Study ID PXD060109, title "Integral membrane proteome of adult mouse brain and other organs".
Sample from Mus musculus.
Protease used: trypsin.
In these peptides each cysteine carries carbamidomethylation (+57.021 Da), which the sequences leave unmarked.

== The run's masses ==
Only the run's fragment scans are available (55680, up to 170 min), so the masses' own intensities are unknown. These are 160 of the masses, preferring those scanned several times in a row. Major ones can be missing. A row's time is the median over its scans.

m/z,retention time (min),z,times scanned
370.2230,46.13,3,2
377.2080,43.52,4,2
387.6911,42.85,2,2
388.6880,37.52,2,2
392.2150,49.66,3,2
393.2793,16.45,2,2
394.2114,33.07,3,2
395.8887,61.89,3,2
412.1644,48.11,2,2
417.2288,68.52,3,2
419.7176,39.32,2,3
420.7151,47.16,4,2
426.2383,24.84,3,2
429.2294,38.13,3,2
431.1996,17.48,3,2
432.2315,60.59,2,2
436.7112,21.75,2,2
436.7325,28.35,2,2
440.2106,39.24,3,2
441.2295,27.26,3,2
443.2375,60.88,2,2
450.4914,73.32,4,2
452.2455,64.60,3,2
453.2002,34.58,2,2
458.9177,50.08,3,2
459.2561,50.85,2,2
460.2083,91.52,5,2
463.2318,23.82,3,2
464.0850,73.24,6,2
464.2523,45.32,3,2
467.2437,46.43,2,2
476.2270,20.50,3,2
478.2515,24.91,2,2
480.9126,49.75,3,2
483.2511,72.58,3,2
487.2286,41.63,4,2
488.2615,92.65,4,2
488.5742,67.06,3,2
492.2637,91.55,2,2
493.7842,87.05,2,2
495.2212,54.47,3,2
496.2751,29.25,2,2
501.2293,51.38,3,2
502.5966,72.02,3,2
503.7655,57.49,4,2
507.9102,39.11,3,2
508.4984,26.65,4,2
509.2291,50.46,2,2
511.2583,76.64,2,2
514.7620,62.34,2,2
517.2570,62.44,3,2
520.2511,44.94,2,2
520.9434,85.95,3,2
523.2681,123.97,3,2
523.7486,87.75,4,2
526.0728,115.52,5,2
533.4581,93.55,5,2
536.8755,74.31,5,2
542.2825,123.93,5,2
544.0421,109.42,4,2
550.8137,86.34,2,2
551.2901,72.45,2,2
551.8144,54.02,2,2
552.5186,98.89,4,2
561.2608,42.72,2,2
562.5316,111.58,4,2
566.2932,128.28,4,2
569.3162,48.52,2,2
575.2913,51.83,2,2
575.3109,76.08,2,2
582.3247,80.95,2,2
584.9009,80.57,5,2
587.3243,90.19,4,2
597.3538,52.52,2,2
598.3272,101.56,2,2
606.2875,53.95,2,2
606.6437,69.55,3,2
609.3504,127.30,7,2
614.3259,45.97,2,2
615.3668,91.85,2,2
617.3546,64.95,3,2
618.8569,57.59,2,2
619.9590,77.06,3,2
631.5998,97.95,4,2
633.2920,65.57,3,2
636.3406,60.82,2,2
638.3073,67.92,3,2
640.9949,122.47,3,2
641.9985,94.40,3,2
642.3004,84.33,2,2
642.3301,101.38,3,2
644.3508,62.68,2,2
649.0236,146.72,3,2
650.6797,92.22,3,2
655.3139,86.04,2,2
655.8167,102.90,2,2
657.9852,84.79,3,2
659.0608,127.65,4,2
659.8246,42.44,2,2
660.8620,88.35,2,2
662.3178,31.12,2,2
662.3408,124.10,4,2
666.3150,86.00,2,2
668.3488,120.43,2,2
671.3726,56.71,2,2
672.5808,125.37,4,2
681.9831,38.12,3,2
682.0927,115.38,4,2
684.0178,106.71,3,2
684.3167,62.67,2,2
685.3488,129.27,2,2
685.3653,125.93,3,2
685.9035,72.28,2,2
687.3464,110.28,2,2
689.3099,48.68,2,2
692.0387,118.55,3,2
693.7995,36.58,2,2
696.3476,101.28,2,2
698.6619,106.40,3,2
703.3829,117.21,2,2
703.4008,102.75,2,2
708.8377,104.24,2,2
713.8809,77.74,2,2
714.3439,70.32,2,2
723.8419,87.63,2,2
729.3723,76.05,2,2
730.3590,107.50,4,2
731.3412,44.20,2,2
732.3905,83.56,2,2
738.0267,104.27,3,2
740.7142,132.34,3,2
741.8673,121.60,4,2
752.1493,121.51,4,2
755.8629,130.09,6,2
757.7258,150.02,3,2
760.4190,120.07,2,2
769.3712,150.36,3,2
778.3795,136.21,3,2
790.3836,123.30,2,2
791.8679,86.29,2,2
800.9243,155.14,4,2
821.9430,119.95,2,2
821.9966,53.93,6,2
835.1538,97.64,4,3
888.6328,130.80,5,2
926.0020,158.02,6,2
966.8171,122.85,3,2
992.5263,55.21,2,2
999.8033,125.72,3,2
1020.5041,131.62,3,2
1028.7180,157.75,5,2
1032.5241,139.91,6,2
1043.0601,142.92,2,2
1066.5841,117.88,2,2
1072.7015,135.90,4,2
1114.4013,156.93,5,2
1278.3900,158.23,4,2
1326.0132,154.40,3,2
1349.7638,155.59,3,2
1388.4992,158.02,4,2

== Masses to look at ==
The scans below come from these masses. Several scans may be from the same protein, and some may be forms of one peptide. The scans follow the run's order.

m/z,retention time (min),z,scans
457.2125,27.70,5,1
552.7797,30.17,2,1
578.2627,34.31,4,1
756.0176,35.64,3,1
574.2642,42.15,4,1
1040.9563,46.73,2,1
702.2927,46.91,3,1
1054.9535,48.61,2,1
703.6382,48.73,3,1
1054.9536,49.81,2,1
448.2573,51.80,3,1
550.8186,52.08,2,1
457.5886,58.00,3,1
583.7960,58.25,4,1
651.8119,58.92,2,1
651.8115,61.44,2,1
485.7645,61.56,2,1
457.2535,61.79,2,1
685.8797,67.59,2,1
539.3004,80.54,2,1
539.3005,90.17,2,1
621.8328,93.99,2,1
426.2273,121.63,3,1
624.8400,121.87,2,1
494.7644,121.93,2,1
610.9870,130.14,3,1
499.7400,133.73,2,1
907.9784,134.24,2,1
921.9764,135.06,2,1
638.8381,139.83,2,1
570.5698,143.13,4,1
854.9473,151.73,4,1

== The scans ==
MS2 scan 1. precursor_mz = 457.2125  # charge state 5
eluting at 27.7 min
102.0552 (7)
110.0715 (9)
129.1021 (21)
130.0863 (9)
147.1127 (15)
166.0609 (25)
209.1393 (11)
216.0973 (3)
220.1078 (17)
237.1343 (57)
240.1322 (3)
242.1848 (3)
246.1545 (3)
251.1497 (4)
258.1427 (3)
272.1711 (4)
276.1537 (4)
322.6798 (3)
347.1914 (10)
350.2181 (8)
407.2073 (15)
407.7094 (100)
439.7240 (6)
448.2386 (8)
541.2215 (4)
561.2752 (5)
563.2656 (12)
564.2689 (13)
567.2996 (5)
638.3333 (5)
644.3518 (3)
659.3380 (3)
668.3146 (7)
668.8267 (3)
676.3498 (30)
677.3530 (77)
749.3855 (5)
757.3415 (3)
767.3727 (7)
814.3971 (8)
ID: EGKEDEASTDVDEKPKETM(ox)K
Conf.: 60%
From: Monocarboxylate transporter 1 (Slc16a1, P53986), if the peptide is right
Peaks accounted for: 147.11: y1, 749.39: y6, 561.28: y9(2+), 668.31: y11(2+), 129.10: y1-18, 130.09: y1-17, 541.22: b5-18, 102.06: a1
Apparently also in the isolation window: VHLTDAEK, 2+, precursor 456.74. Ions: 237.13: b2, 276.15: y2, 347.19: y3, 350.22: b3, 563.27: y5, 676.35: y6

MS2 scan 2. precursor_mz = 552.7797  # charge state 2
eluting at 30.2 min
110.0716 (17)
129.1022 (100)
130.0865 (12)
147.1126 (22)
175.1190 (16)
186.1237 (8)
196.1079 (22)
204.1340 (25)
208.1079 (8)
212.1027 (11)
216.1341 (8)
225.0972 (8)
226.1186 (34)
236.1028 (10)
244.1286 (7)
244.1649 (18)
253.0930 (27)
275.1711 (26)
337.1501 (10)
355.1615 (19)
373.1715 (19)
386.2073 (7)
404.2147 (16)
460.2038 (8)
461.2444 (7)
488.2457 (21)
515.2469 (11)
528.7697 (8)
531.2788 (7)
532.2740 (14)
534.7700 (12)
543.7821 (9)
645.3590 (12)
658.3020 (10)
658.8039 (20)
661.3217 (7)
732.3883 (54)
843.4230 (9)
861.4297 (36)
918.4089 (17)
ID: (fo)-SKESLQEAGK
Conf.: 80%
Alternatives: S(fo)KESLQEAGK, 5%
The doubt is over which residue is modified.
From: Monocarboxylate transporter 1 (Slc16a1, P53986)
Peaks accounted for (best match): 147.11: y1, 204.13: y2, 275.17: y3, 404.21: y4, 532.27: y5, 645.36: y6, 732.39: y7, 861.43: y8, 244.13: b2, 373.17: b3, 460.20: b4, 129.10: y1-18, 130.09: y1-17, 186.12: y2-18, 386.21: y4-18, 515.25: y5-17, 843.42: y8-18, 226.12: b2-18, 355.16: b3-18, 216.13: a2

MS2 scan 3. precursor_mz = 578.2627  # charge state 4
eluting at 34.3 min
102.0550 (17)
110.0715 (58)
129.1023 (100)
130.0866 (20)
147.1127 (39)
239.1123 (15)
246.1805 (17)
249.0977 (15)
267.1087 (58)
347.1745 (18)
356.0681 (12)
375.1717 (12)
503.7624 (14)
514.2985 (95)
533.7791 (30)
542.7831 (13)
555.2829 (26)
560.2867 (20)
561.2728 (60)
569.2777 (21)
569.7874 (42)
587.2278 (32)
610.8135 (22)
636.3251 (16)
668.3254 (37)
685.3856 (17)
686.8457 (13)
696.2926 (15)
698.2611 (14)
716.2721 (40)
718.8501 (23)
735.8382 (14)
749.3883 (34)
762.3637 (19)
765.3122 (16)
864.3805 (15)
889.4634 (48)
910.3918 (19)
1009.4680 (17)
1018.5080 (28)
ID: (fo)-EGKEDEASTDVDEKPKETM(ox)K
Conf.: 70%
Alternatives: (fo)-EGKEDEASTDVDEKP(ox)KETMK, 10%
The doubt is over which residue is modified.
From: Monocarboxylate transporter 1 (Slc16a1, P53986), if the peptide is right
Peaks accounted for (best match): 147.11: y1, 749.39: y6, 503.76: y8(2+), 561.27: y9(2+), 610.81: y10(2+), 668.33: y11(2+), 718.85: y12(2+), 762.36: y13(2+), 587.23: b5, 716.27: b6, 129.10: y1-18, 130.09: y1-17, 685.39: y6-64, 636.33: y11-64(2+), 686.85: y12-64(2+), 698.26: b6-18, 102.06: imm E

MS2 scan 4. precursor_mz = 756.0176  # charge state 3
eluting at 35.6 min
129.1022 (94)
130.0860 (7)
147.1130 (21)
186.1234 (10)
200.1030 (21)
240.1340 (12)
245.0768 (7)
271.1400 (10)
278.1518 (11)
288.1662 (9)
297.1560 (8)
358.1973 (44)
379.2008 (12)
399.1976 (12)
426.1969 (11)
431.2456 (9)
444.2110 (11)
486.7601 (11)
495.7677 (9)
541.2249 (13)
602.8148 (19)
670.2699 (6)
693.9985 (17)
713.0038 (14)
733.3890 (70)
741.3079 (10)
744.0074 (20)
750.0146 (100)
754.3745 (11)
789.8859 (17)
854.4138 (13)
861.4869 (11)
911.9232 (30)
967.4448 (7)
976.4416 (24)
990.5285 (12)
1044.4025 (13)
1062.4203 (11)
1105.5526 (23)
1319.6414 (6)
ID: EGKEDEASTDVDEKPKETMK
Conf.: 99%
From: Monocarboxylate transporter 1 (Slc16a1, P53986)
Peaks accounted for: 147.11: y1, 278.15: y2, 379.20: y3, 733.39: y6, 861.49: y7, 431.25: y7(2+), 990.53: y8, 495.77: y8(2+), 1105.55: y9, 602.81: y10(2+), 1319.64: y11, 754.37: y13(2+), 789.89: y14(2+), 854.41: y15(2+), 911.92: y16(2+), 976.44: y17(2+), 694.00: y18(3+), 713.00: y19(3+), 444.21: b4, 1062.42: b10, 129.10: y1-18, 130.09: y1-17, 358.20: y6-18(2+), 486.76: y8-18(2+), 967.44: y17-18(2+), 297.16: b3-18, 426.20: b4-18, 541.22: b5-18, 670.27: b6-18, 741.31: b7-18, 1044.40: b10-18, 750.01: parent-18(3+), 186.12: int GK, 245.08: int ED

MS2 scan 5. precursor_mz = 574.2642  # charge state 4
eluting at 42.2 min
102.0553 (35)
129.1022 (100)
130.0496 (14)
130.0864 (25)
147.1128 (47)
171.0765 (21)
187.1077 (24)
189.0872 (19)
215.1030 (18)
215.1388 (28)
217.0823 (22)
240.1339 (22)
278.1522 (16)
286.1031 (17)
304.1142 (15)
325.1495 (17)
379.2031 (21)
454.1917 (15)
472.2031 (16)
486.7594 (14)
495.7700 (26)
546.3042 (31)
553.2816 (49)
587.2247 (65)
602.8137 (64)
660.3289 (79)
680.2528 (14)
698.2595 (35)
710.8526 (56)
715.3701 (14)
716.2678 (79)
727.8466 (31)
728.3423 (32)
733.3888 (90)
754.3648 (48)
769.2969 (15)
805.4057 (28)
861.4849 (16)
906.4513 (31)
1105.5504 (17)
Compared with scan 4, this peptide measures about 28.00 Da heavier. The peaks in common include that scan's y2, y3, y6, y7, y8(2+), y9, y10(2+) and y13(2+). Shifted by that mass: that scan's b4 to 472.20.
ID: (fo)-EGKEDEASTDVDEKPKETMK
Conf.: 85%
From: Monocarboxylate transporter 1 (Slc16a1, P53986)
Peaks accounted for: 147.11: y1, 278.15: y2, 379.20: y3, 733.39: y6, 861.48: y7, 495.77: y8(2+), 1105.55: y9, 553.28: y9(2+), 602.81: y10(2+), 660.33: y11(2+), 710.85: y12(2+), 754.36: y13(2+), 472.20: b4, 587.22: b5, 716.27: b6, 129.10: y1-18, 130.09: y1-17, 486.76: y8-18(2+), 325.15: b3-18, 454.19: b4-18, 698.26: b6-18, 769.30: b7-18, 130.05: a1, 171.08: int ST-18, 187.11: int DV-28, 189.09: int ST, 215.10: int DV, 217.08: int TD, 286.10: int STD-18, 304.11: int STD, 102.06: imm E

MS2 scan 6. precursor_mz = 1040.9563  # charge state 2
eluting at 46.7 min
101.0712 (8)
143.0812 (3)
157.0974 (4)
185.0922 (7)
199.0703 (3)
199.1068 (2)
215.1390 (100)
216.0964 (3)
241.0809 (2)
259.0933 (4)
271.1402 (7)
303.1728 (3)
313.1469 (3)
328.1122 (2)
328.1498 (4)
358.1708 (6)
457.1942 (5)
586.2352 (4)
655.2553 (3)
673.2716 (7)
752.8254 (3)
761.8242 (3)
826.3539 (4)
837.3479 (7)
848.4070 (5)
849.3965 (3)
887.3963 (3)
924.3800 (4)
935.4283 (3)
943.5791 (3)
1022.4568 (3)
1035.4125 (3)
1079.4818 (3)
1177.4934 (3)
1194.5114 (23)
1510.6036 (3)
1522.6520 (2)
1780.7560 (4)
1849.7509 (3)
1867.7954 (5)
ID: AAQSPQQHSSGDPTEEESPV
Conf.: 90%
From: Monocarboxylate transporter 1 (Slc16a1, P53986)
Peaks accounted for: 215.14: y2, 887.40: y8, 143.08: b2, 271.14: b3, 358.17: b4, 848.41: b8, 935.43: b9, 1022.46: b10, 1079.48: b11, 1194.51: b12, 1177.49: b12-17, 752.83: b15-17(2+), 1849.75: b18-17, 157.10: int SP-28, 185.09: int SP, 199.11: int PT, 216.10: int QS, 241.08: int EE-18, 259.09: int EE, 328.15: int PTE, 457.19: int PTEE, 586.24: int PTEEE, 101.07: imm Q

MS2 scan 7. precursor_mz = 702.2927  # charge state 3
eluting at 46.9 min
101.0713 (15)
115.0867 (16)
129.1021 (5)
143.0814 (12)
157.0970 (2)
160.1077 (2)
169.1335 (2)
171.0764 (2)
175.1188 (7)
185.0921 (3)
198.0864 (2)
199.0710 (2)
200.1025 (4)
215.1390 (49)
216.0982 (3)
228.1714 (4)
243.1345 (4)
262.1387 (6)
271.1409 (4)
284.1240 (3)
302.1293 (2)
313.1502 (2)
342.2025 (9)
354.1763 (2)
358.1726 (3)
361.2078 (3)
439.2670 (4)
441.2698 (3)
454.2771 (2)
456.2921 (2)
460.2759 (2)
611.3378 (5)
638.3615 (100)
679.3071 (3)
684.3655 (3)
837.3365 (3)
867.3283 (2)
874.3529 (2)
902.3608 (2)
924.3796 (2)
ID: AAQSPQQHSSGDPTEEESPV and an aluminium ion in place of three protons (+23.958 Da), position not fixed by the fragments
Conf.: 40%
From: Monocarboxylate transporter 1 (Slc16a1, P53986), if the peptide is right
Peaks accounted for: 215.14: y2, 874.35: y16(2+), 143.08: b2, 271.14: b3, 358.17: b4, 902.36: b17(2+), 115.09: a2, 313.15: int QSP, 354.18: int PQQ, 101.07: imm Q

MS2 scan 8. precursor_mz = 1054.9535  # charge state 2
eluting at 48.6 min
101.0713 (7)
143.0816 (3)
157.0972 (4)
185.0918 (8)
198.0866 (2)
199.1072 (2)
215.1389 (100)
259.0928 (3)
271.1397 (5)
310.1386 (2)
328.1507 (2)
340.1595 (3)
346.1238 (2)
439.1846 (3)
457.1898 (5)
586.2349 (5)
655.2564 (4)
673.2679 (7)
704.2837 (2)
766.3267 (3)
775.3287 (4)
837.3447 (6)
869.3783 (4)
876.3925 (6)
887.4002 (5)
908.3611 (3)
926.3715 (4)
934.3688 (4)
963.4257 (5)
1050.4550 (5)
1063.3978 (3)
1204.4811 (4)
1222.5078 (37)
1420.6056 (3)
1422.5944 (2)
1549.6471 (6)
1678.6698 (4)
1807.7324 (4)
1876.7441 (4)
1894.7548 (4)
ID: AAQS(fo)PQQHSSGDPTEEESPV
Conf.: 30%
Alternatives: AAQSPQQHS(fo)SGDPTEEESPV, 20%
The doubt is over which residue is modified.
From: Monocarboxylate transporter 1 (Slc16a1, P53986), if the peptide is right
Peaks accounted for (best match): 215.14: y2, 887.40: y8, 143.08: b2, 271.14: b3, 876.39: b8, 963.43: b9, 1050.46: b10, 1222.51: b12, 1420.61: b14, 1549.65: b15, 775.33: b15(2+), 1807.73: b17, 1894.75: b18, 869.38: y8-18, 766.33: b15-18(2+), 1876.74: b18-18, 157.10: int SP-28, 185.09: int SP, 199.11: int PT, 259.09: int EE, 310.14: int PTE-18, 328.15: int PTE, 346.12: int EES, 457.19: int PTEE, 586.23: int PTEEE, 673.27: int PTEEES, 101.07: imm Q

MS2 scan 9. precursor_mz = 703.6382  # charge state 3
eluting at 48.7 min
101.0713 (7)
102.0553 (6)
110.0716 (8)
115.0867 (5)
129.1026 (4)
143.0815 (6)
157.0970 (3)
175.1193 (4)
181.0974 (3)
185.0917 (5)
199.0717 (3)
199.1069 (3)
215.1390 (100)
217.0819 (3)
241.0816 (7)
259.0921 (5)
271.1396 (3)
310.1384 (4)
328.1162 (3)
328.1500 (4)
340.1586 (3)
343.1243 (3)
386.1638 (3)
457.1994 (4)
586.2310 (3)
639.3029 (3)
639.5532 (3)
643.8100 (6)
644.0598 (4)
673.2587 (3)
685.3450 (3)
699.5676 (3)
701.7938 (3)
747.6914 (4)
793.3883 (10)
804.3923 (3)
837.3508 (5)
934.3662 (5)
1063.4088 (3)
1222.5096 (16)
ID: AAQS(fo)PQQHSSGDPTEEESPV
Conf.: 15%
Alternatives: AAQSPQQHS(fo)SGDPTEEESPV, 10%; AAQSPQQHSS(fo)GDPTEEESPV, 10%
The doubt is over which residue is modified.
From: Monocarboxylate transporter 1 (Slc16a1, P53986), if the peptide is right
Peaks accounted for (best match): 215.14: y2, 143.08: b2, 271.14: b3, 386.16: b4, 1222.51: b12, 115.09: a2, 157.10: int SP-28, 181.10: int PT-18, 185.09: int SP, 199.07: int ES-18, 199.11: int PT, 217.08: int ES, 241.08: int EE-18, 259.09: int EE, 310.14: int PTE-18, 328.15: int PTE, 586.23: int PTEEE, 101.07: imm Q, 102.06: imm E, 110.07: imm H

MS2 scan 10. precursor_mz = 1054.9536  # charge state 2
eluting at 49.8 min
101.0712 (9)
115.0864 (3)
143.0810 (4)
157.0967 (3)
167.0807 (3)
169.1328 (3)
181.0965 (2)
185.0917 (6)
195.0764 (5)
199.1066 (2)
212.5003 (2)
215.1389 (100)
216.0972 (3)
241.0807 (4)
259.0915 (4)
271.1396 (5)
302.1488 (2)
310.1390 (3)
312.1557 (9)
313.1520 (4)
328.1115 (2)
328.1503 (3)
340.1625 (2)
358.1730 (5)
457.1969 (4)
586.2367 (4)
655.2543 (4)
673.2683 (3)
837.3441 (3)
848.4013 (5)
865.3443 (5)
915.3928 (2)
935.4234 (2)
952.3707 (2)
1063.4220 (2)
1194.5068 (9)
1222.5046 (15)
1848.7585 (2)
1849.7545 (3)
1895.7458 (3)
ID: no peptide assigned

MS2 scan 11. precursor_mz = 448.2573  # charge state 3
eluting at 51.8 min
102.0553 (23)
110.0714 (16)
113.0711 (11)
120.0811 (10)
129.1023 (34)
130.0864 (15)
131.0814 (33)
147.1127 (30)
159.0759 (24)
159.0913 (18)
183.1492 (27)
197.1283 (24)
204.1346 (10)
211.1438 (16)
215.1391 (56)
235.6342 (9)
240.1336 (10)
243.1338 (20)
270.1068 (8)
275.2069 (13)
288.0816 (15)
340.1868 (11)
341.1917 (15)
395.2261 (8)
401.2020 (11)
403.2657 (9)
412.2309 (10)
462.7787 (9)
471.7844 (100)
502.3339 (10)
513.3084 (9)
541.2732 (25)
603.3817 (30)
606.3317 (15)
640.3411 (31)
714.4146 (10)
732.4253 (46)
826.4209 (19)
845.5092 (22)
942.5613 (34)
ID: IEGTPLETVQKK
Conf.: 99%
From: NADH dehydrogenase [ubiquinone] 1 beta subcomplex subunit 3 (Ndufb3, Q9CQZ6)
Peaks accounted for: 147.11: y1, 275.21: y2, 403.27: y3, 502.33: y4, 603.38: y5, 732.43: y6, 845.51: y7, 942.56: y8, 471.78: y8(2+), 243.13: b2, 401.20: b4, 129.10: y1-18, 130.09: y1-17, 714.41: y6-18, 462.78: y8-18(2+), 606.33: y11-18(2+), 215.14: a2, 131.08: int GT-28, 159.08: int GT, 183.15: int PL-28, 211.14: int PL, 340.19: int PLE, 102.06: imm E

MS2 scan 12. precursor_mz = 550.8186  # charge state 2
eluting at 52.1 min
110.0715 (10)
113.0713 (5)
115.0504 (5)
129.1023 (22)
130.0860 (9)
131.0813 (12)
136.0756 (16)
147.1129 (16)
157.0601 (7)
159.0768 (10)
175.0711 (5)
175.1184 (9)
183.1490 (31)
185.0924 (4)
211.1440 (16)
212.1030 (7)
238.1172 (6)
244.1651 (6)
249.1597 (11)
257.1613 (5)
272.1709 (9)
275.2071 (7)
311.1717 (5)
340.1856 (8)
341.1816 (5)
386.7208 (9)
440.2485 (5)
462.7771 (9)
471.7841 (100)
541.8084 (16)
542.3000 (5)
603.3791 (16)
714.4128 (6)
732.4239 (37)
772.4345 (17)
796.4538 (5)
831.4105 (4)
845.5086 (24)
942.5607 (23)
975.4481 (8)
Against scan 11, the neutral mass is about 242.13 Da lighter. Recurring here: scan 11's y1, y2, y5, y6, y7, y8 and y8(2+). Shifted by that mass: that scan's b4 to 159.08 (b2 here).
ID: GTPLETVQKK
Conf.: 99%
From: NADH dehydrogenase [ubiquinone] 1 beta subcomplex subunit 3 (Ndufb3, Q9CQZ6)
Peaks accounted for: 147.11: y1, 275.21: y2, 603.38: y5, 732.42: y6, 845.51: y7, 942.56: y8, 471.78: y8(2+), 159.08: b2, 129.10: y1-18, 130.09: y1-17, 714.41: y6-18, 462.78: y8-18(2+), 238.12: b3-18, 131.08: a2, 541.81: parent-18(2+), 542.30: parent-17(2+), 183.15: int PL-28, 211.14: int PL, 257.16: int QK, 340.19: int PLE

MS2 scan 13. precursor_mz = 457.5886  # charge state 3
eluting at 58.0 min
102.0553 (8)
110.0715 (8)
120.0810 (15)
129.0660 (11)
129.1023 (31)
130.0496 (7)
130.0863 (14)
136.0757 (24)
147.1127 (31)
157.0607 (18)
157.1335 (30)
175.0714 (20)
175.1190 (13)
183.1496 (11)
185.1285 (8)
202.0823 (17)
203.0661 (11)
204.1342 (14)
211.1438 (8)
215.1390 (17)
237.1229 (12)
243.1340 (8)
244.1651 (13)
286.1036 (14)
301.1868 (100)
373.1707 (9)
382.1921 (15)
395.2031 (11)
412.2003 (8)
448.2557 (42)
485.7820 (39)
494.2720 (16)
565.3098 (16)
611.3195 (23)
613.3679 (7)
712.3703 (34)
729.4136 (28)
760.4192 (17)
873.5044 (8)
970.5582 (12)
ID: IEGTPLET(fo)VQKK
Conf.: 30%
Alternatives: IEGTPLETVQK(fo)K, 5%
The doubt is over which residue is modified.
From: NADH dehydrogenase [ubiquinone] 1 beta subcomplex subunit 3 (Ndufb3, Q9CQZ6), if the peptide is right
Peaks accounted for (best match): 147.11: y1, 760.42: y6, 873.50: y7, 970.56: y8, 485.78: y8(2+), 243.13: b2, 129.10: y1-18, 130.09: y1-17, 613.37: y5-18, 215.14: a2, 102.06: imm E

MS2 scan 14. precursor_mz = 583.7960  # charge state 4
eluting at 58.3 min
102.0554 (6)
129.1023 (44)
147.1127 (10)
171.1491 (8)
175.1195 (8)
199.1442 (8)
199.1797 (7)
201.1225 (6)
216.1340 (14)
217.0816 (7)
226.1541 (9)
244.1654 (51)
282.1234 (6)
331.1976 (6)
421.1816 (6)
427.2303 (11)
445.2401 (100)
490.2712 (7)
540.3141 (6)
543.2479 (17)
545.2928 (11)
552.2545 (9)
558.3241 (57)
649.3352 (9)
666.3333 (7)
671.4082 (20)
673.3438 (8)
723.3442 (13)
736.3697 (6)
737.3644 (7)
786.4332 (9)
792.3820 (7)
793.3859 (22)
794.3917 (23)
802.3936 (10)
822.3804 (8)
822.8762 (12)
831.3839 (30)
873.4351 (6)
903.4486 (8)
ID: SKESLQEAGKSDANTDLIGGSPK
Conf.: 99%
From: Monocarboxylate transporter 1 (Slc16a1, P53986)
Peaks accounted for: 147.11: y1, 244.17: y2, 331.20: y3, 445.24: y5, 558.32: y6, 671.41: y7, 786.43: y8, 216.13: b2, 545.29: b5, 802.39: b7, 873.44: b8, 723.34: b14(2+), 831.38: b16(2+), 129.10: y1-18, 226.15: y2-18, 427.23: y5-18, 540.31: y6-18, 822.38: b16-18(2+), 822.88: b16-17(2+), 201.12: int SL, 217.08: int ES, 102.06: imm E

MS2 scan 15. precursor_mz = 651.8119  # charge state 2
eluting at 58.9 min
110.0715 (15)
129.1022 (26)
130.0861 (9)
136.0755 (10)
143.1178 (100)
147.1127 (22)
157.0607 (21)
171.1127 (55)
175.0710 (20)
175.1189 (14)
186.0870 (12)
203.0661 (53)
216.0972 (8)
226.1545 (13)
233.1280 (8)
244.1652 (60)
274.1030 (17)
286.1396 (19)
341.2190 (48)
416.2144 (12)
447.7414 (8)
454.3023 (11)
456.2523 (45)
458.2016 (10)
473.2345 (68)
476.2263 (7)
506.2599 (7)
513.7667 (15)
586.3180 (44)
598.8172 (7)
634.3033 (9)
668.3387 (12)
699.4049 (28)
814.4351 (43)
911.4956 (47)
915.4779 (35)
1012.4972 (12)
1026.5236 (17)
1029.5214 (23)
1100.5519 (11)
ID: SDANTDLIGGS(fo)PK
Conf.: 90%
From: Monocarboxylate transporter 1 (Slc16a1, P53986)
Peaks accounted for: 147.11: y1, 244.17: y2, 416.21: y4, 473.23: y5, 586.32: y6, 699.40: y7, 814.44: y8, 915.48: y9, 1029.52: y10, 1100.55: y11, 203.07: b2, 274.10: b3, 129.10: y1-18, 130.09: y1-17, 226.15: y2-18, 1012.50: y10-17, 506.26: y10-18(2+), 175.07: a2, 143.12: int IG-28, 171.11: int IG, 186.09: int AN, 216.10: int NT, 341.22: int LIGG

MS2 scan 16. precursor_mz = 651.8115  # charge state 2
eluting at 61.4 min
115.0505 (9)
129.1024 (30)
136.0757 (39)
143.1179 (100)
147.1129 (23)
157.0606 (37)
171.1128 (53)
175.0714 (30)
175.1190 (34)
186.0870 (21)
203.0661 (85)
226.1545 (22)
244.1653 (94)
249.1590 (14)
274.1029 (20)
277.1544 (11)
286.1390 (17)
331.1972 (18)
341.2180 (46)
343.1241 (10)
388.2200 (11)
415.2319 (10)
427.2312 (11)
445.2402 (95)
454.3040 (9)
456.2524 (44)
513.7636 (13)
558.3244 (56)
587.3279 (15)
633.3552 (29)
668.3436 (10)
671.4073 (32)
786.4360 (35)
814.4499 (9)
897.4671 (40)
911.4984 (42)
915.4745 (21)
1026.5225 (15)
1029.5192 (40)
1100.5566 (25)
The same precursor as scan 15, but 3 min later. A modification may sit on another residue here, which would move the fragments between the two sites. Recurring here: that scan's b2, b3, y1, y2, y9, y10 and y11.
ID: SDANT(fo)DLIGGSPK
Conf.: 90%
From: Monocarboxylate transporter 1 (Slc16a1, P53986)
Peaks accounted for: 147.11: y1, 244.17: y2, 331.20: y3, 388.22: y4, 445.24: y5, 558.32: y6, 671.41: y7, 786.44: y8, 915.47: y9, 1029.52: y10, 1100.56: y11, 203.07: b2, 274.10: b3, 129.10: y1-18, 226.15: y2-18, 427.23: y5-18, 897.47: y9-18, 175.07: a2, 115.05: int GG, 143.12: int IG-28, 171.11: int IG, 186.09: int AN, 341.22: int LIGG

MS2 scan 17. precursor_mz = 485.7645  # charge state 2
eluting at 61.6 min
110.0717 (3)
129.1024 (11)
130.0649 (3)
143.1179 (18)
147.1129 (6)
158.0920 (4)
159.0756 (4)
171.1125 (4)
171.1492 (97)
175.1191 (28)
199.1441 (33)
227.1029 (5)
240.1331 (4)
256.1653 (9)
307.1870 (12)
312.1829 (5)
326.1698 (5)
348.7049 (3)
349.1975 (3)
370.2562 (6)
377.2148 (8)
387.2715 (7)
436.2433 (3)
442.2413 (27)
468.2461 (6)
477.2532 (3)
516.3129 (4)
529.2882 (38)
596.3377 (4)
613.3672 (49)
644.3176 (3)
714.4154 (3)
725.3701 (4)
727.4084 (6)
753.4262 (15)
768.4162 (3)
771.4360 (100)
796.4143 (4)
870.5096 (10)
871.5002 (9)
ID: GLRDPWAR
Conf.: 99%
From: NADH dehydrogenase [ubiquinone] 1 beta subcomplex subunit 3 (Ndufb3, Q9CQZ6)
Peaks accounted for: 175.12: y1, 529.29: y4, 644.32: y5, 171.11: b2, 442.24: b4, 725.37: b6, 796.41: b7, 158.09: y1-17, 143.12: a2, 768.42: a7, 477.25: parent-17(2+)
Apparently also in the isolation window: VVGTPEVLR, 2+, precursor 485.29. Ions: 199.14: b2, 256.17: b3, 387.27: y3, 516.31: y4, 613.37: y5, 714.42: y6, 771.44: y7, 870.51: y8

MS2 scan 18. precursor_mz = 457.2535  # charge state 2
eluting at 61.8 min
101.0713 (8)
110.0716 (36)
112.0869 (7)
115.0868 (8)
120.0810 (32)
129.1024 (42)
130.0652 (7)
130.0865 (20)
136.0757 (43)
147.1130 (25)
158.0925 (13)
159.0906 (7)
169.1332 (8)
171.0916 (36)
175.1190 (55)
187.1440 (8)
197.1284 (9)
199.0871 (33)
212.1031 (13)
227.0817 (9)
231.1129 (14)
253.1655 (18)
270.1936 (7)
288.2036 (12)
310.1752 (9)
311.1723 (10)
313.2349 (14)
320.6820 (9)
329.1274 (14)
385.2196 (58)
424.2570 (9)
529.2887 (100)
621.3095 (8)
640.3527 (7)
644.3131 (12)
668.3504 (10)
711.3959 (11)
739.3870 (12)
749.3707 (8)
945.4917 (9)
Relative to scan 17, the neutral mass is about 57.02 Da lighter. The peaks in common include scan 17's y1, y4 and y5. Shifted by that mass: that scan's b4 to 385.22 (b3 here), b6 to 668.35 (b5 here), b7 to 739.39 (b6 here).
ID: LRDPWAR
Conf.: 90%
From: NADH dehydrogenase [ubiquinone] 1 beta subcomplex subunit 3 (Ndufb3, Q9CQZ6)
Peaks accounted for: 175.12: y1, 529.29: y4, 644.31: y5, 270.19: b2, 385.22: b3, 668.35: b5, 739.39: b6, 158.09: y1-17, 253.17: b2-17, 640.35: a5, 711.40: a6, 112.09: imm R-17, 159.09: imm W

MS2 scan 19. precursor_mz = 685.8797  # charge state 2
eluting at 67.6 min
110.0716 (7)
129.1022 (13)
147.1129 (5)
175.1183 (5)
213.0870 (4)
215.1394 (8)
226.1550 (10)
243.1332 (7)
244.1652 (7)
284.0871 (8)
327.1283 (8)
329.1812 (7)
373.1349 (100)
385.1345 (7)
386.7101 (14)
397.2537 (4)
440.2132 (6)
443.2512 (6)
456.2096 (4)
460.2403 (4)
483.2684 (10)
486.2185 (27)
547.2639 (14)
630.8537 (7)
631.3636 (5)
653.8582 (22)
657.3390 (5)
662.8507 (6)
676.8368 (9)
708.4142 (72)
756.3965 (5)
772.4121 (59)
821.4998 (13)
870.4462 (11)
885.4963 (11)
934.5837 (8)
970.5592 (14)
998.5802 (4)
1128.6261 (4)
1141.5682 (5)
ID: IEGTPLET(fo)VQKK
Conf.: 20%
Alternatives: IEGTPLETVQK(fo)K, 15%
The doubt is over which residue is modified.
From: NADH dehydrogenase [ubiquinone] 1 beta subcomplex subunit 3 (Ndufb3, Q9CQZ6), if the peptide is right
Peaks accounted for (best match): 147.11: y1, 970.56: y8, 1128.63: y10, 243.13: b2, 129.10: y1-18, 215.14: a2

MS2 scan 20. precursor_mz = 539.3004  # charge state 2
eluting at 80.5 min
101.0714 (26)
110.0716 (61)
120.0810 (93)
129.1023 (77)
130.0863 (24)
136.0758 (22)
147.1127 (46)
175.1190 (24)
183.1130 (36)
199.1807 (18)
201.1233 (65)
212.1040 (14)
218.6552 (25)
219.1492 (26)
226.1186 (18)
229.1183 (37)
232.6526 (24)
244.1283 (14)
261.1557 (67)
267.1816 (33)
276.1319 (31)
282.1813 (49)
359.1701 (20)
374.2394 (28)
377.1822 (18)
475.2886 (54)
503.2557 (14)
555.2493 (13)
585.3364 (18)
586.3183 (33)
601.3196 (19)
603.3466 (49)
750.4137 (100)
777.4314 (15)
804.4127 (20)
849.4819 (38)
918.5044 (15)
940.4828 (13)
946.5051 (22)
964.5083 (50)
ID: LS(fo)VFQTINK
Conf.: 85%
Alternatives: (fo)-LSVFQTINK, 5%
The doubt is over which residue is modified.
From: Monocarboxylate transporter 1 (Slc16a1, P53986)
Peaks accounted for (best match): 147.11: y1, 261.16: y2, 374.24: y3, 475.29: y4, 603.35: y5, 750.41: y6, 849.48: y7, 964.51: y8, 229.12: b2, 129.10: y1-18, 130.09: y1-17, 244.13: y2-17, 585.34: y5-18, 586.32: y5-17, 946.51: y8-18, 201.12: a2, 276.13: int FQ, 359.17: int FQT-18, 377.18: int FQT, 101.07: imm Q, 120.08: imm F

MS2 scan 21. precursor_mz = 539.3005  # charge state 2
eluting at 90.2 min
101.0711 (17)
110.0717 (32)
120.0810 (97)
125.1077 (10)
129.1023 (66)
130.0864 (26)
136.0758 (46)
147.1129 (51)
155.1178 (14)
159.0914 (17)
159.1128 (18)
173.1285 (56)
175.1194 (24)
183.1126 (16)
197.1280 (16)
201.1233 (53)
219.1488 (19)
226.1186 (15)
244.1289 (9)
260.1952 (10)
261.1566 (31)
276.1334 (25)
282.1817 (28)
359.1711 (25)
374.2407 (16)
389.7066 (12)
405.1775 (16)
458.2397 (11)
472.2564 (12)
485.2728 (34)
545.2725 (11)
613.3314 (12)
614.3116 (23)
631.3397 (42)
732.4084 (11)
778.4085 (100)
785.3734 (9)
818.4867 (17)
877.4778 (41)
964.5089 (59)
The same precursor as scan 20, but 10 min later. A modification may sit on another residue here, which would move the fragments between the two sites. The peaks in common include scan 20's y1, y2, y3 and y8.
ID: LSVFQT(fo)INK
Conf.: 90%
From: Monocarboxylate transporter 1 (Slc16a1, P53986)
Peaks accounted for: 147.11: y1, 261.16: y2, 374.24: y3, 631.34: y5, 778.41: y6, 389.71: y6(2+), 877.48: y7, 964.51: y8, 201.12: b2, 129.10: y1-18, 130.09: y1-17, 244.13: y2-17, 485.27: y4-18, 613.33: y5-18, 614.31: y5-17, 183.11: b2-18, 282.18: b3-18, 173.13: a2, 276.13: int FQ, 405.18: int FQT(fo), 101.07: imm Q, 120.08: imm F

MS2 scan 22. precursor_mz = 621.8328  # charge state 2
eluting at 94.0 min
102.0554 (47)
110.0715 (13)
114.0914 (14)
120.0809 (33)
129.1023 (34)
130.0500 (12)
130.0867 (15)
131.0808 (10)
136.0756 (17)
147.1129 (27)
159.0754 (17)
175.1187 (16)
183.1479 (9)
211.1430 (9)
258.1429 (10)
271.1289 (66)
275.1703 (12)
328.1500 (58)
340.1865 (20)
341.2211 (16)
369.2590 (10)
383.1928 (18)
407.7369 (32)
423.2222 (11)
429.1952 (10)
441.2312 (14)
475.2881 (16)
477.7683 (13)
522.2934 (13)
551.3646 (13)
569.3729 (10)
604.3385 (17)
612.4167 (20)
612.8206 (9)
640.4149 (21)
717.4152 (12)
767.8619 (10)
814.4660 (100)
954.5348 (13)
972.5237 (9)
ID: (fo)-IEGTPLETVQK
Conf.: 85%
From: NADH dehydrogenase [ubiquinone] 1 beta subcomplex subunit 3 (Ndufb3, Q9CQZ6)
Peaks accounted for: 147.11: y1, 275.17: y2, 475.29: y4, 717.42: y6, 814.47: y7, 407.74: y7(2+), 271.13: b2, 328.15: b3, 429.20: b4, 129.10: y1-18, 130.09: y1-17, 258.14: y2-17, 954.53: y9-18, 477.77: y9-18(2+), 114.09: a1, 612.82: parent-18(2+), 131.08: int GT-28, 159.08: int GT, 183.15: int PL-28, 211.14: int PL, 340.19: int PLE, 441.23: int TPLE, 102.06: imm E

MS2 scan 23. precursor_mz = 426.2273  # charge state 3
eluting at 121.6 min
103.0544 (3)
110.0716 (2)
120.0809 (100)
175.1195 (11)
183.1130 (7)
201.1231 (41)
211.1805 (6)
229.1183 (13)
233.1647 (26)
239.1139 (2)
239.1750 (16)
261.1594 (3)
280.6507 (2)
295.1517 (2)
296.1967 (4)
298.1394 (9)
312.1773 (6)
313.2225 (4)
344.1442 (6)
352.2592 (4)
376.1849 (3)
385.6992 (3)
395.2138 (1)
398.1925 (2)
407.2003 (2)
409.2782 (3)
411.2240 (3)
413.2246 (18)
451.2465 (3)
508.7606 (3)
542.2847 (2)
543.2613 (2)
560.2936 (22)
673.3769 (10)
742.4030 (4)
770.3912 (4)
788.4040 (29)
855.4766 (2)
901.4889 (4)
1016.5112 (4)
ID: FLDLS(fo)LFTHR
Conf.: 90%
From: Monocarboxylate transporter 1 (Slc16a1, P53986)
Peaks accounted for: 175.12: y1, 312.18: y2, 413.22: y3, 560.29: y4, 280.65: y4(2+), 673.38: y5, 788.40: y6, 901.49: y7, 451.25: y7(2+), 1016.51: y8, 508.76: y8(2+), 261.16: b2, 376.18: b3, 295.15: y2-17, 395.21: y3-18, 542.28: y4-18, 543.26: y4-17, 770.39: y6-18, 385.70: y6-18(2+), 233.16: a2, 201.12: int LD-28, 229.12: int LD, 239.11: int TH, 344.14: int DLS(fo), 110.07: imm H, 120.08: imm F

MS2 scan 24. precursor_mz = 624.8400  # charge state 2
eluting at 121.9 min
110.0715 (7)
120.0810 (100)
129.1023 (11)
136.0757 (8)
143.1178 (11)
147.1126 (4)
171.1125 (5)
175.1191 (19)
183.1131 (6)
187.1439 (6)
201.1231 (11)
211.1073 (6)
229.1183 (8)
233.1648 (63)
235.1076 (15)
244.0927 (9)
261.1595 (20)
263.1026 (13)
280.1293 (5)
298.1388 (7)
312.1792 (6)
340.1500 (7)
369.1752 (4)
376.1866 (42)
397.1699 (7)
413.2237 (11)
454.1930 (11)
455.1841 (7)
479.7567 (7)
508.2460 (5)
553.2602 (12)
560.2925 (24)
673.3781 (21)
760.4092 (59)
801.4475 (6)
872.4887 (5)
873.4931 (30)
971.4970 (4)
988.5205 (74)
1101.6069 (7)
Compared with scan 23, this peptide measures about 27.99 Da lighter. Shared peaks include scan 23's b2, b3, y1, y2, y3, y4 and y5. Moved by the same mass: scan 23's y6 to 760.41, y7 to 873.49, y8 to 988.52.
ID: FLDLSLFTHR
Conf.: 99%
From: Monocarboxylate transporter 1 (Slc16a1, P53986)
Peaks accounted for: 175.12: y1, 312.18: y2, 413.22: y3, 560.29: y4, 673.38: y5, 760.41: y6, 873.49: y7, 988.52: y8, 1101.61: y9, 261.16: b2, 376.19: b3, 971.50: y8-17, 233.16: a2, 183.11: int LS-18, 201.12: int LS, 229.12: int LD, 110.07: imm H, 120.08: imm F

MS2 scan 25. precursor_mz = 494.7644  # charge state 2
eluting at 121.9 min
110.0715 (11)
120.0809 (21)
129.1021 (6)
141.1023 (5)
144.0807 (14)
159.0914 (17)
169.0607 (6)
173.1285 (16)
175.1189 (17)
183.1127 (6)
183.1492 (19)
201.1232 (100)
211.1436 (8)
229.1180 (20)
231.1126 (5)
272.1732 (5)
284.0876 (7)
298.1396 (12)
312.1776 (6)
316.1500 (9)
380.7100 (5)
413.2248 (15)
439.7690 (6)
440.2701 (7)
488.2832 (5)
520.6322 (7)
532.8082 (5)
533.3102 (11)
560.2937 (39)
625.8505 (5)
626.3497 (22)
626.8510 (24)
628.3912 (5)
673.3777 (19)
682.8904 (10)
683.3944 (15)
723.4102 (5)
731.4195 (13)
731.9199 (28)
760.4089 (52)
Compared with scan 24, the neutral mass is about 260.15 Da lighter. Shared peaks include scan 24's y1, y2, y3, y4, y5 and y6.
ID: DLSLFTHR
Conf.: 99%
From: Monocarboxylate transporter 1 (Slc16a1, P53986)
Peaks accounted for: 175.12: y1, 312.18: y2, 413.22: y3, 560.29: y4, 673.38: y5, 760.41: y6, 380.71: y6(2+), 229.12: b2, 316.15: b3, 298.14: b3-18, 201.12: a2, 110.07: imm H, 120.08: imm F

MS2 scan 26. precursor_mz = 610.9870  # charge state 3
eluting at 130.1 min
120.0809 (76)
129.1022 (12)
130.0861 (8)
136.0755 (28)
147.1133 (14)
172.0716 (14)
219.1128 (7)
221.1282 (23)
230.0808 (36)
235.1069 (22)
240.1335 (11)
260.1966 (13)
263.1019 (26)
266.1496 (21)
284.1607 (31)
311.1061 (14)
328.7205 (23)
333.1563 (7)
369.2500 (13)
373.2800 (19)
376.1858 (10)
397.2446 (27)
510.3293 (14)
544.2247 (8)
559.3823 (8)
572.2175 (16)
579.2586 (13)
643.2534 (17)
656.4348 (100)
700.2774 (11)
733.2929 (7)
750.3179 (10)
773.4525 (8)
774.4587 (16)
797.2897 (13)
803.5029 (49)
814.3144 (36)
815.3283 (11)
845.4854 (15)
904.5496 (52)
ID: YM(ox)GGFAGNITFPSVILK
Conf.: 99%
From: NADH dehydrogenase [ubiquinone] 1 beta subcomplex subunit 3 (Ndufb3, Q9CQZ6)
Peaks accounted for: 147.11: y1, 260.20: y2, 373.28: y3, 559.38: y5, 656.43: y6, 328.72: y6(2+), 803.50: y7, 904.55: y8, 311.11: b2, 572.22: b5, 643.25: b6, 700.28: b7, 814.31: b8, 129.10: y1-18, 130.09: y1-17, 579.26: b6-64, 750.32: b8-64, 797.29: b8-17, 544.22: a5, 172.07: int GN, 219.11: int FA, 266.15: int PSV-18, 284.16: int PSV, 333.16: int GGFA, 397.24: int PSVI, 510.33: int PSVIL, 120.08: imm F, 136.08: imm Y

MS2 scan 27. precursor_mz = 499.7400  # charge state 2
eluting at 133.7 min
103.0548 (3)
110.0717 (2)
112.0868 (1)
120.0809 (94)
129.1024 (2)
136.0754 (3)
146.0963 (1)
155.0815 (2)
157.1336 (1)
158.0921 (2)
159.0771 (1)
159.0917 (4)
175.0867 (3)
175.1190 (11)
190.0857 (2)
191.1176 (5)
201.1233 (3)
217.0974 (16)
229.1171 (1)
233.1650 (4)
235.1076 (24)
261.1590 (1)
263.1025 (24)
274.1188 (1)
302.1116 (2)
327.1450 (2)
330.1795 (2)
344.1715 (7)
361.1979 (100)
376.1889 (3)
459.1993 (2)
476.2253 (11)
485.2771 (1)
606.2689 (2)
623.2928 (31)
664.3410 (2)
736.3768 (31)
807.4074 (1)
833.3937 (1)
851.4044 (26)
ID: FDIFDWR
Conf.: 99%
From: Monocarboxylate transporter 1 (Slc16a1, P53986)
Peaks accounted for: 175.12: y1, 361.20: y2, 476.23: y3, 623.29: y4, 736.38: y5, 851.40: y6, 263.10: b2, 376.19: b3, 158.09: y1-17, 344.17: y2-17, 459.20: y3-17, 606.27: y4-17, 833.39: y6-18, 235.11: a2, 201.12: int DI-28, 229.12: int DI, 233.17: int IF-28, 261.16: int IF, 274.12: int DW-28, 302.11: int DW, 112.09: imm R-17, 120.08: imm F, 159.09: imm W

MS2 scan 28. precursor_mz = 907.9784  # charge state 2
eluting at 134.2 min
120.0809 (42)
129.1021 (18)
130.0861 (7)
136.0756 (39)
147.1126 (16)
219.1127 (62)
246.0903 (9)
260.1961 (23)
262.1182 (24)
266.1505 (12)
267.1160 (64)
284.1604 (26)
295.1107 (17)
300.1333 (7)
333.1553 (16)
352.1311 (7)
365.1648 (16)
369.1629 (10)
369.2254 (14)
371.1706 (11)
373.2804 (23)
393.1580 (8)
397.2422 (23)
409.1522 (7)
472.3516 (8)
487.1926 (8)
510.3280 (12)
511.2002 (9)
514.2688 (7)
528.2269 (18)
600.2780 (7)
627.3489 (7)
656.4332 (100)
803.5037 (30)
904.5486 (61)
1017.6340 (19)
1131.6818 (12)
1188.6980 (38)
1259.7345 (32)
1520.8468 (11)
Relative to scan 26, the neutral mass is about 16.00 Da lighter. Recurring here: scan 26's y1, y2, y3, y6, y7 and y8. Moved by the same mass: scan 26's b2 to 295.11.
ID: YMGGFAGNITFPSVILK
Conf.: 99%
From: NADH dehydrogenase [ubiquinone] 1 beta subcomplex subunit 3 (Ndufb3, Q9CQZ6)
Peaks accounted for: 147.11: y1, 260.20: y2, 373.28: y3, 472.35: y4, 656.43: y6, 803.50: y7, 904.55: y8, 1017.63: y9, 1131.68: y10, 1188.70: y11, 1259.73: y12, 1520.85: y15, 295.11: b2, 352.13: b3, 409.15: b4, 129.10: y1-18, 130.09: y1-17, 267.12: a2, 219.11: int FA, 246.09: int MGG, 262.12: int GGF, 266.15: int PSV-18, 284.16: int PSV, 333.16: int GGFA, 393.16: int MGGF, 397.24: int PSVI, 510.33: int PSVIL, 120.08: imm F, 136.08: imm Y

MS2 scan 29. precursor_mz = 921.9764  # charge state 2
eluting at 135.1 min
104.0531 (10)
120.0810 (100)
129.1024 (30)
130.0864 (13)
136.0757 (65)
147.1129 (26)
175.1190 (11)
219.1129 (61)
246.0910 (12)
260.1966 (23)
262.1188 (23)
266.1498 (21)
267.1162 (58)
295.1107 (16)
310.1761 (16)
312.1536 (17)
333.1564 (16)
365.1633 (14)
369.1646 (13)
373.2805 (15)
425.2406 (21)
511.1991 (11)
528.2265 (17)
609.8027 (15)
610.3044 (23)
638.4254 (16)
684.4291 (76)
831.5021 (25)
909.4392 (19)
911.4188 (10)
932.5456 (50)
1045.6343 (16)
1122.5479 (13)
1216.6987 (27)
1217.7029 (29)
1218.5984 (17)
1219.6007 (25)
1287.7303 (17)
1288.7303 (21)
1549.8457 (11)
Against scan 28, the neutral mass is about 28.00 Da heavier. Shared peaks include scan 28's b2, y1, y2 and y3. Shifted by that mass: scan 28's y6 to 684.43, y7 to 831.50, y8 to 932.55, y9 to 1045.63, y11 to 1216.70.
ID: YMGGFAGNITFPS(fo)VILK
Conf.: 85%
From: NADH dehydrogenase [ubiquinone] 1 beta subcomplex subunit 3 (Ndufb3, Q9CQZ6)
Peaks accounted for: 147.11: y1, 260.20: y2, 373.28: y3, 684.43: y6, 831.50: y7, 932.55: y8, 1045.63: y9, 1216.70: y11, 1287.73: y12, 295.11: b2, 911.42: b9, 129.10: y1-18, 130.09: y1-17, 267.12: a2, 219.11: int FA, 246.09: int MGG, 262.12: int GGF, 312.15: int PS(fo)V, 333.16: int GGFA, 425.24: int PS(fo)VI, 104.05: imm M, 120.08: imm F, 136.08: imm Y, 1217.70: y11 isotope, 1288.73: y12 isotope

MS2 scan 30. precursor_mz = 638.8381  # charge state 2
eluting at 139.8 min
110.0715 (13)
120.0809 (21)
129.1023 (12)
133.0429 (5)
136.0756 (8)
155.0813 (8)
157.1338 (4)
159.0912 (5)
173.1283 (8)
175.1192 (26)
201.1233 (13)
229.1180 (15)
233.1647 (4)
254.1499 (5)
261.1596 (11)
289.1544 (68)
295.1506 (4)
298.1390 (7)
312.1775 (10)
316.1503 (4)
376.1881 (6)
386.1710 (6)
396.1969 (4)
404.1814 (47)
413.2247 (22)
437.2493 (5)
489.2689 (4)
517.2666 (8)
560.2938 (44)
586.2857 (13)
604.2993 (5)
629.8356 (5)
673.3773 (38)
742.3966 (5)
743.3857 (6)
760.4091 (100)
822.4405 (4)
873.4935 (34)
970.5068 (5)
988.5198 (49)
The same neutral mass as scan 23, at another charge, but 18 min later. A modification may sit on another residue here, which would move the fragments between the two sites. The peaks in common include scan 23's y1, y2, y3, y4 and y5.
ID: (fo)-FLDLSLFTHR
Conf.: 85%
From: Monocarboxylate transporter 1 (Slc16a1, P53986)
Peaks accounted for: 175.12: y1, 312.18: y2, 413.22: y3, 560.29: y4, 673.38: y5, 760.41: y6, 873.49: y7, 437.25: y7(2+), 988.52: y8, 289.15: b2, 404.18: b3, 517.27: b4, 604.30: b5, 295.15: y2-17, 396.20: y3-17, 742.40: y6-18, 743.39: y6-17, 970.51: y8-18, 386.17: b3-18, 586.29: b5-18, 261.16: a2, 376.19: a3, 489.27: a4, 629.84: parent-18(2+), 173.13: int LS-28, 201.12: int LS, 229.12: int LD, 298.14: int DLS-18, 316.15: int DLS, 110.07: imm H, 120.08: imm F

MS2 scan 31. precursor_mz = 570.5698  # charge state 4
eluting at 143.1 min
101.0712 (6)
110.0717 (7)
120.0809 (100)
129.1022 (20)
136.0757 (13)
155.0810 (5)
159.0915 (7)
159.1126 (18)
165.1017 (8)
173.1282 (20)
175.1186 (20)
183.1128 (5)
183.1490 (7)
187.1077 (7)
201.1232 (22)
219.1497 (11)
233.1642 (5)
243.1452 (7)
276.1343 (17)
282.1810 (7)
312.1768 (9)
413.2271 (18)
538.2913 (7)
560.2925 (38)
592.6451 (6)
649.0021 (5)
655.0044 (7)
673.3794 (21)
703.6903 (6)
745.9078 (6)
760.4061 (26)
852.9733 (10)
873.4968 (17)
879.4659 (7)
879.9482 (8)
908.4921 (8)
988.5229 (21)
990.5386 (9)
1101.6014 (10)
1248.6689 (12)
Compared with scan 24, the neutral mass is about 1030.58 Da heavier. The peaks in common include that scan's y2, y3, y4, y5, y6, y7, y8 and y9.
ID: LSVFQTINKFLDLSLFTHR
Conf.: 99%
From: Monocarboxylate transporter 1 (Slc16a1, P53986)
Peaks accounted for: 175.12: y1, 312.18: y2, 413.23: y3, 560.29: y4, 673.38: y5, 760.41: y6, 873.50: y7, 988.52: y8, 1101.60: y9, 1248.67: y10, 745.91: y12(2+), 852.97: y14(2+), 990.54: y16(2+), 201.12: b2, 908.49: y15-17(2+), 183.11: b2-18, 282.18: b3-18, 173.13: a2, 159.11: int SV-28, 187.11: int SV, 243.15: int NK, 276.13: int FQ, 101.07: imm Q, 110.07: imm H, 120.08: imm F

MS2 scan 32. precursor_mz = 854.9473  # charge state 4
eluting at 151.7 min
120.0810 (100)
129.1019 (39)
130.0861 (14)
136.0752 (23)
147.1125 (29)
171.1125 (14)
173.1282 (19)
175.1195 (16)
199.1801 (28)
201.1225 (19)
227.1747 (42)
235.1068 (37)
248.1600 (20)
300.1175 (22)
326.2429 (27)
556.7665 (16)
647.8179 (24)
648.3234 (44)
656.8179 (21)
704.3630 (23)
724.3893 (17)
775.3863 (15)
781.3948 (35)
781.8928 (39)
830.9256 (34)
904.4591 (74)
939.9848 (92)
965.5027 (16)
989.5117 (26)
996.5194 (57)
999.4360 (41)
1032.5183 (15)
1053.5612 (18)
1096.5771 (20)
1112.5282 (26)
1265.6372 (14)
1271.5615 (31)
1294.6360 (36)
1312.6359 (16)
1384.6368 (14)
ID: DFSSEKSAFLLSILAFVDMVARPSMGLAANTK
Conf.: 90%
From: Monocarboxylate transporter 1 (Slc16a1, P53986)
Peaks accounted for: 147.11: y1, 248.16: y2, 989.51: y10, 781.39: y15(2+), 830.93: y16(2+), 904.46: y17(2+), 939.98: y18(2+), 996.52: y19(2+), 1096.58: y21(2+), 999.44: b9, 1112.53: b10, 556.77: b10(2+), 1312.64: b12, 656.82: b12(2+), 129.10: y1-18, 130.09: y1-17, 1294.64: b12-18, 647.82: b12-18(2+), 704.36: b13-18(2+), 235.11: a2, 171.11: int VA, 173.13: int LS-28, 199.18: int LL-28, 201.12: int LS, 227.17: int LL, 120.08: imm F, 781.89: y15(2+) isotope

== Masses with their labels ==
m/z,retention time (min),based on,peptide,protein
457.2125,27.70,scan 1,EGKEDEASTDVDEKPKETM(ox)K (uncertain),"Slc16a1, if the peptide is right"
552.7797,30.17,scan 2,(fo)-SKESLQEAGK (site uncertain),Slc16a1
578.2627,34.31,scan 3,(fo)-EGKEDEASTDVDEKPKETM(ox)K (uncertain),"Slc16a1, if the peptide is right"
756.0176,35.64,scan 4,EGKEDEASTDVDEKPKETMK,Slc16a1
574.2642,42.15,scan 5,(fo)-EGKEDEASTDVDEKPKETMK,Slc16a1
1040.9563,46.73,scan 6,AAQSPQQHSSGDPTEEESPV,Slc16a1
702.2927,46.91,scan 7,"AAQSPQQHSSGDPTEEESPV, carrying an aluminium ion in place of three protons (+23.958 Da) at an undetermined site (only a guess)","Slc16a1, if the peptide is right"
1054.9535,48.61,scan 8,AAQS(fo)PQQHSSGDPTEEESPV (only a guess),"Slc16a1, if the peptide is right"
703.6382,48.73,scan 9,AAQS(fo)PQQHSSGDPTEEESPV (only a guess),"Slc16a1, if the peptide is right"
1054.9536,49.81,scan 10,unassigned,-
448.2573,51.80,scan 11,IEGTPLETVQKK,Ndufb3
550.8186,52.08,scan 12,GTPLETVQKK,Ndufb3
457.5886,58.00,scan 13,IEGTPLET(fo)VQKK (only a guess),"Ndufb3, if the peptide is right"
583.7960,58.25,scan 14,SKESLQEAGKSDANTDLIGGSPK,Slc16a1
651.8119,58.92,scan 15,SDANTDLIGGS(fo)PK,Slc16a1
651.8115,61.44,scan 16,SDANT(fo)DLIGGSPK,Slc16a1
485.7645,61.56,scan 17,GLRDPWAR,Ndufb3
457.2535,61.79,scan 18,LRDPWAR,Ndufb3
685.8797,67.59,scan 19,IEGTPLET(fo)VQKK (only a guess),"Ndufb3, if the peptide is right"
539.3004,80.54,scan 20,LS(fo)VFQTINK (site uncertain),Slc16a1
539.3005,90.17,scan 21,LSVFQT(fo)INK,Slc16a1
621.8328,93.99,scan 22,(fo)-IEGTPLETVQK,Ndufb3
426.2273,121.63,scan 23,FLDLS(fo)LFTHR,Slc16a1
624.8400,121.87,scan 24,FLDLSLFTHR,Slc16a1
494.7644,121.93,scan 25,DLSLFTHR,Slc16a1
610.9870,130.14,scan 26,YM(ox)GGFAGNITFPSVILK,Ndufb3
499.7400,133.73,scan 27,FDIFDWR,Slc16a1
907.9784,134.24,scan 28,YMGGFAGNITFPSVILK,Ndufb3
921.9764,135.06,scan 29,YMGGFAGNITFPS(fo)VILK,Ndufb3
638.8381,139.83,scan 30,(fo)-FLDLSLFTHR,Slc16a1
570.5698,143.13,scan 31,LSVFQTINKFLDLSLFTHR,Slc16a1
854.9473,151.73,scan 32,DFSSEKSAFLLSILAFVDMVARPSMGLAANTK,Slc16a1

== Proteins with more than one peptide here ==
- Scans 2, 4, 5, 6, 14, 15, 16, 20, 21, 23, 24, 25, 27, 30, 31 and 32: 11 peptides of Monocarboxylate transporter 1 (Slc16a1, P53986). These scans cover residues 169-175, 210-232, 236-254, 285-316 and 454-493 of its 493 residues. Scans 1, 3, 7, 8 and 9 may belong here too.
- Scans 11, 12, 17, 18, 22, 26, 28 and 29: 6 peptides of NADH dehydrogenase [ubiquinone] 1 beta subcomplex subunit 3 (Ndufb3, Q9CQZ6). These scans cover residues 30-41, 46-53 and 59-75 of its 104 residues. Scans 13 and 19 may belong here too.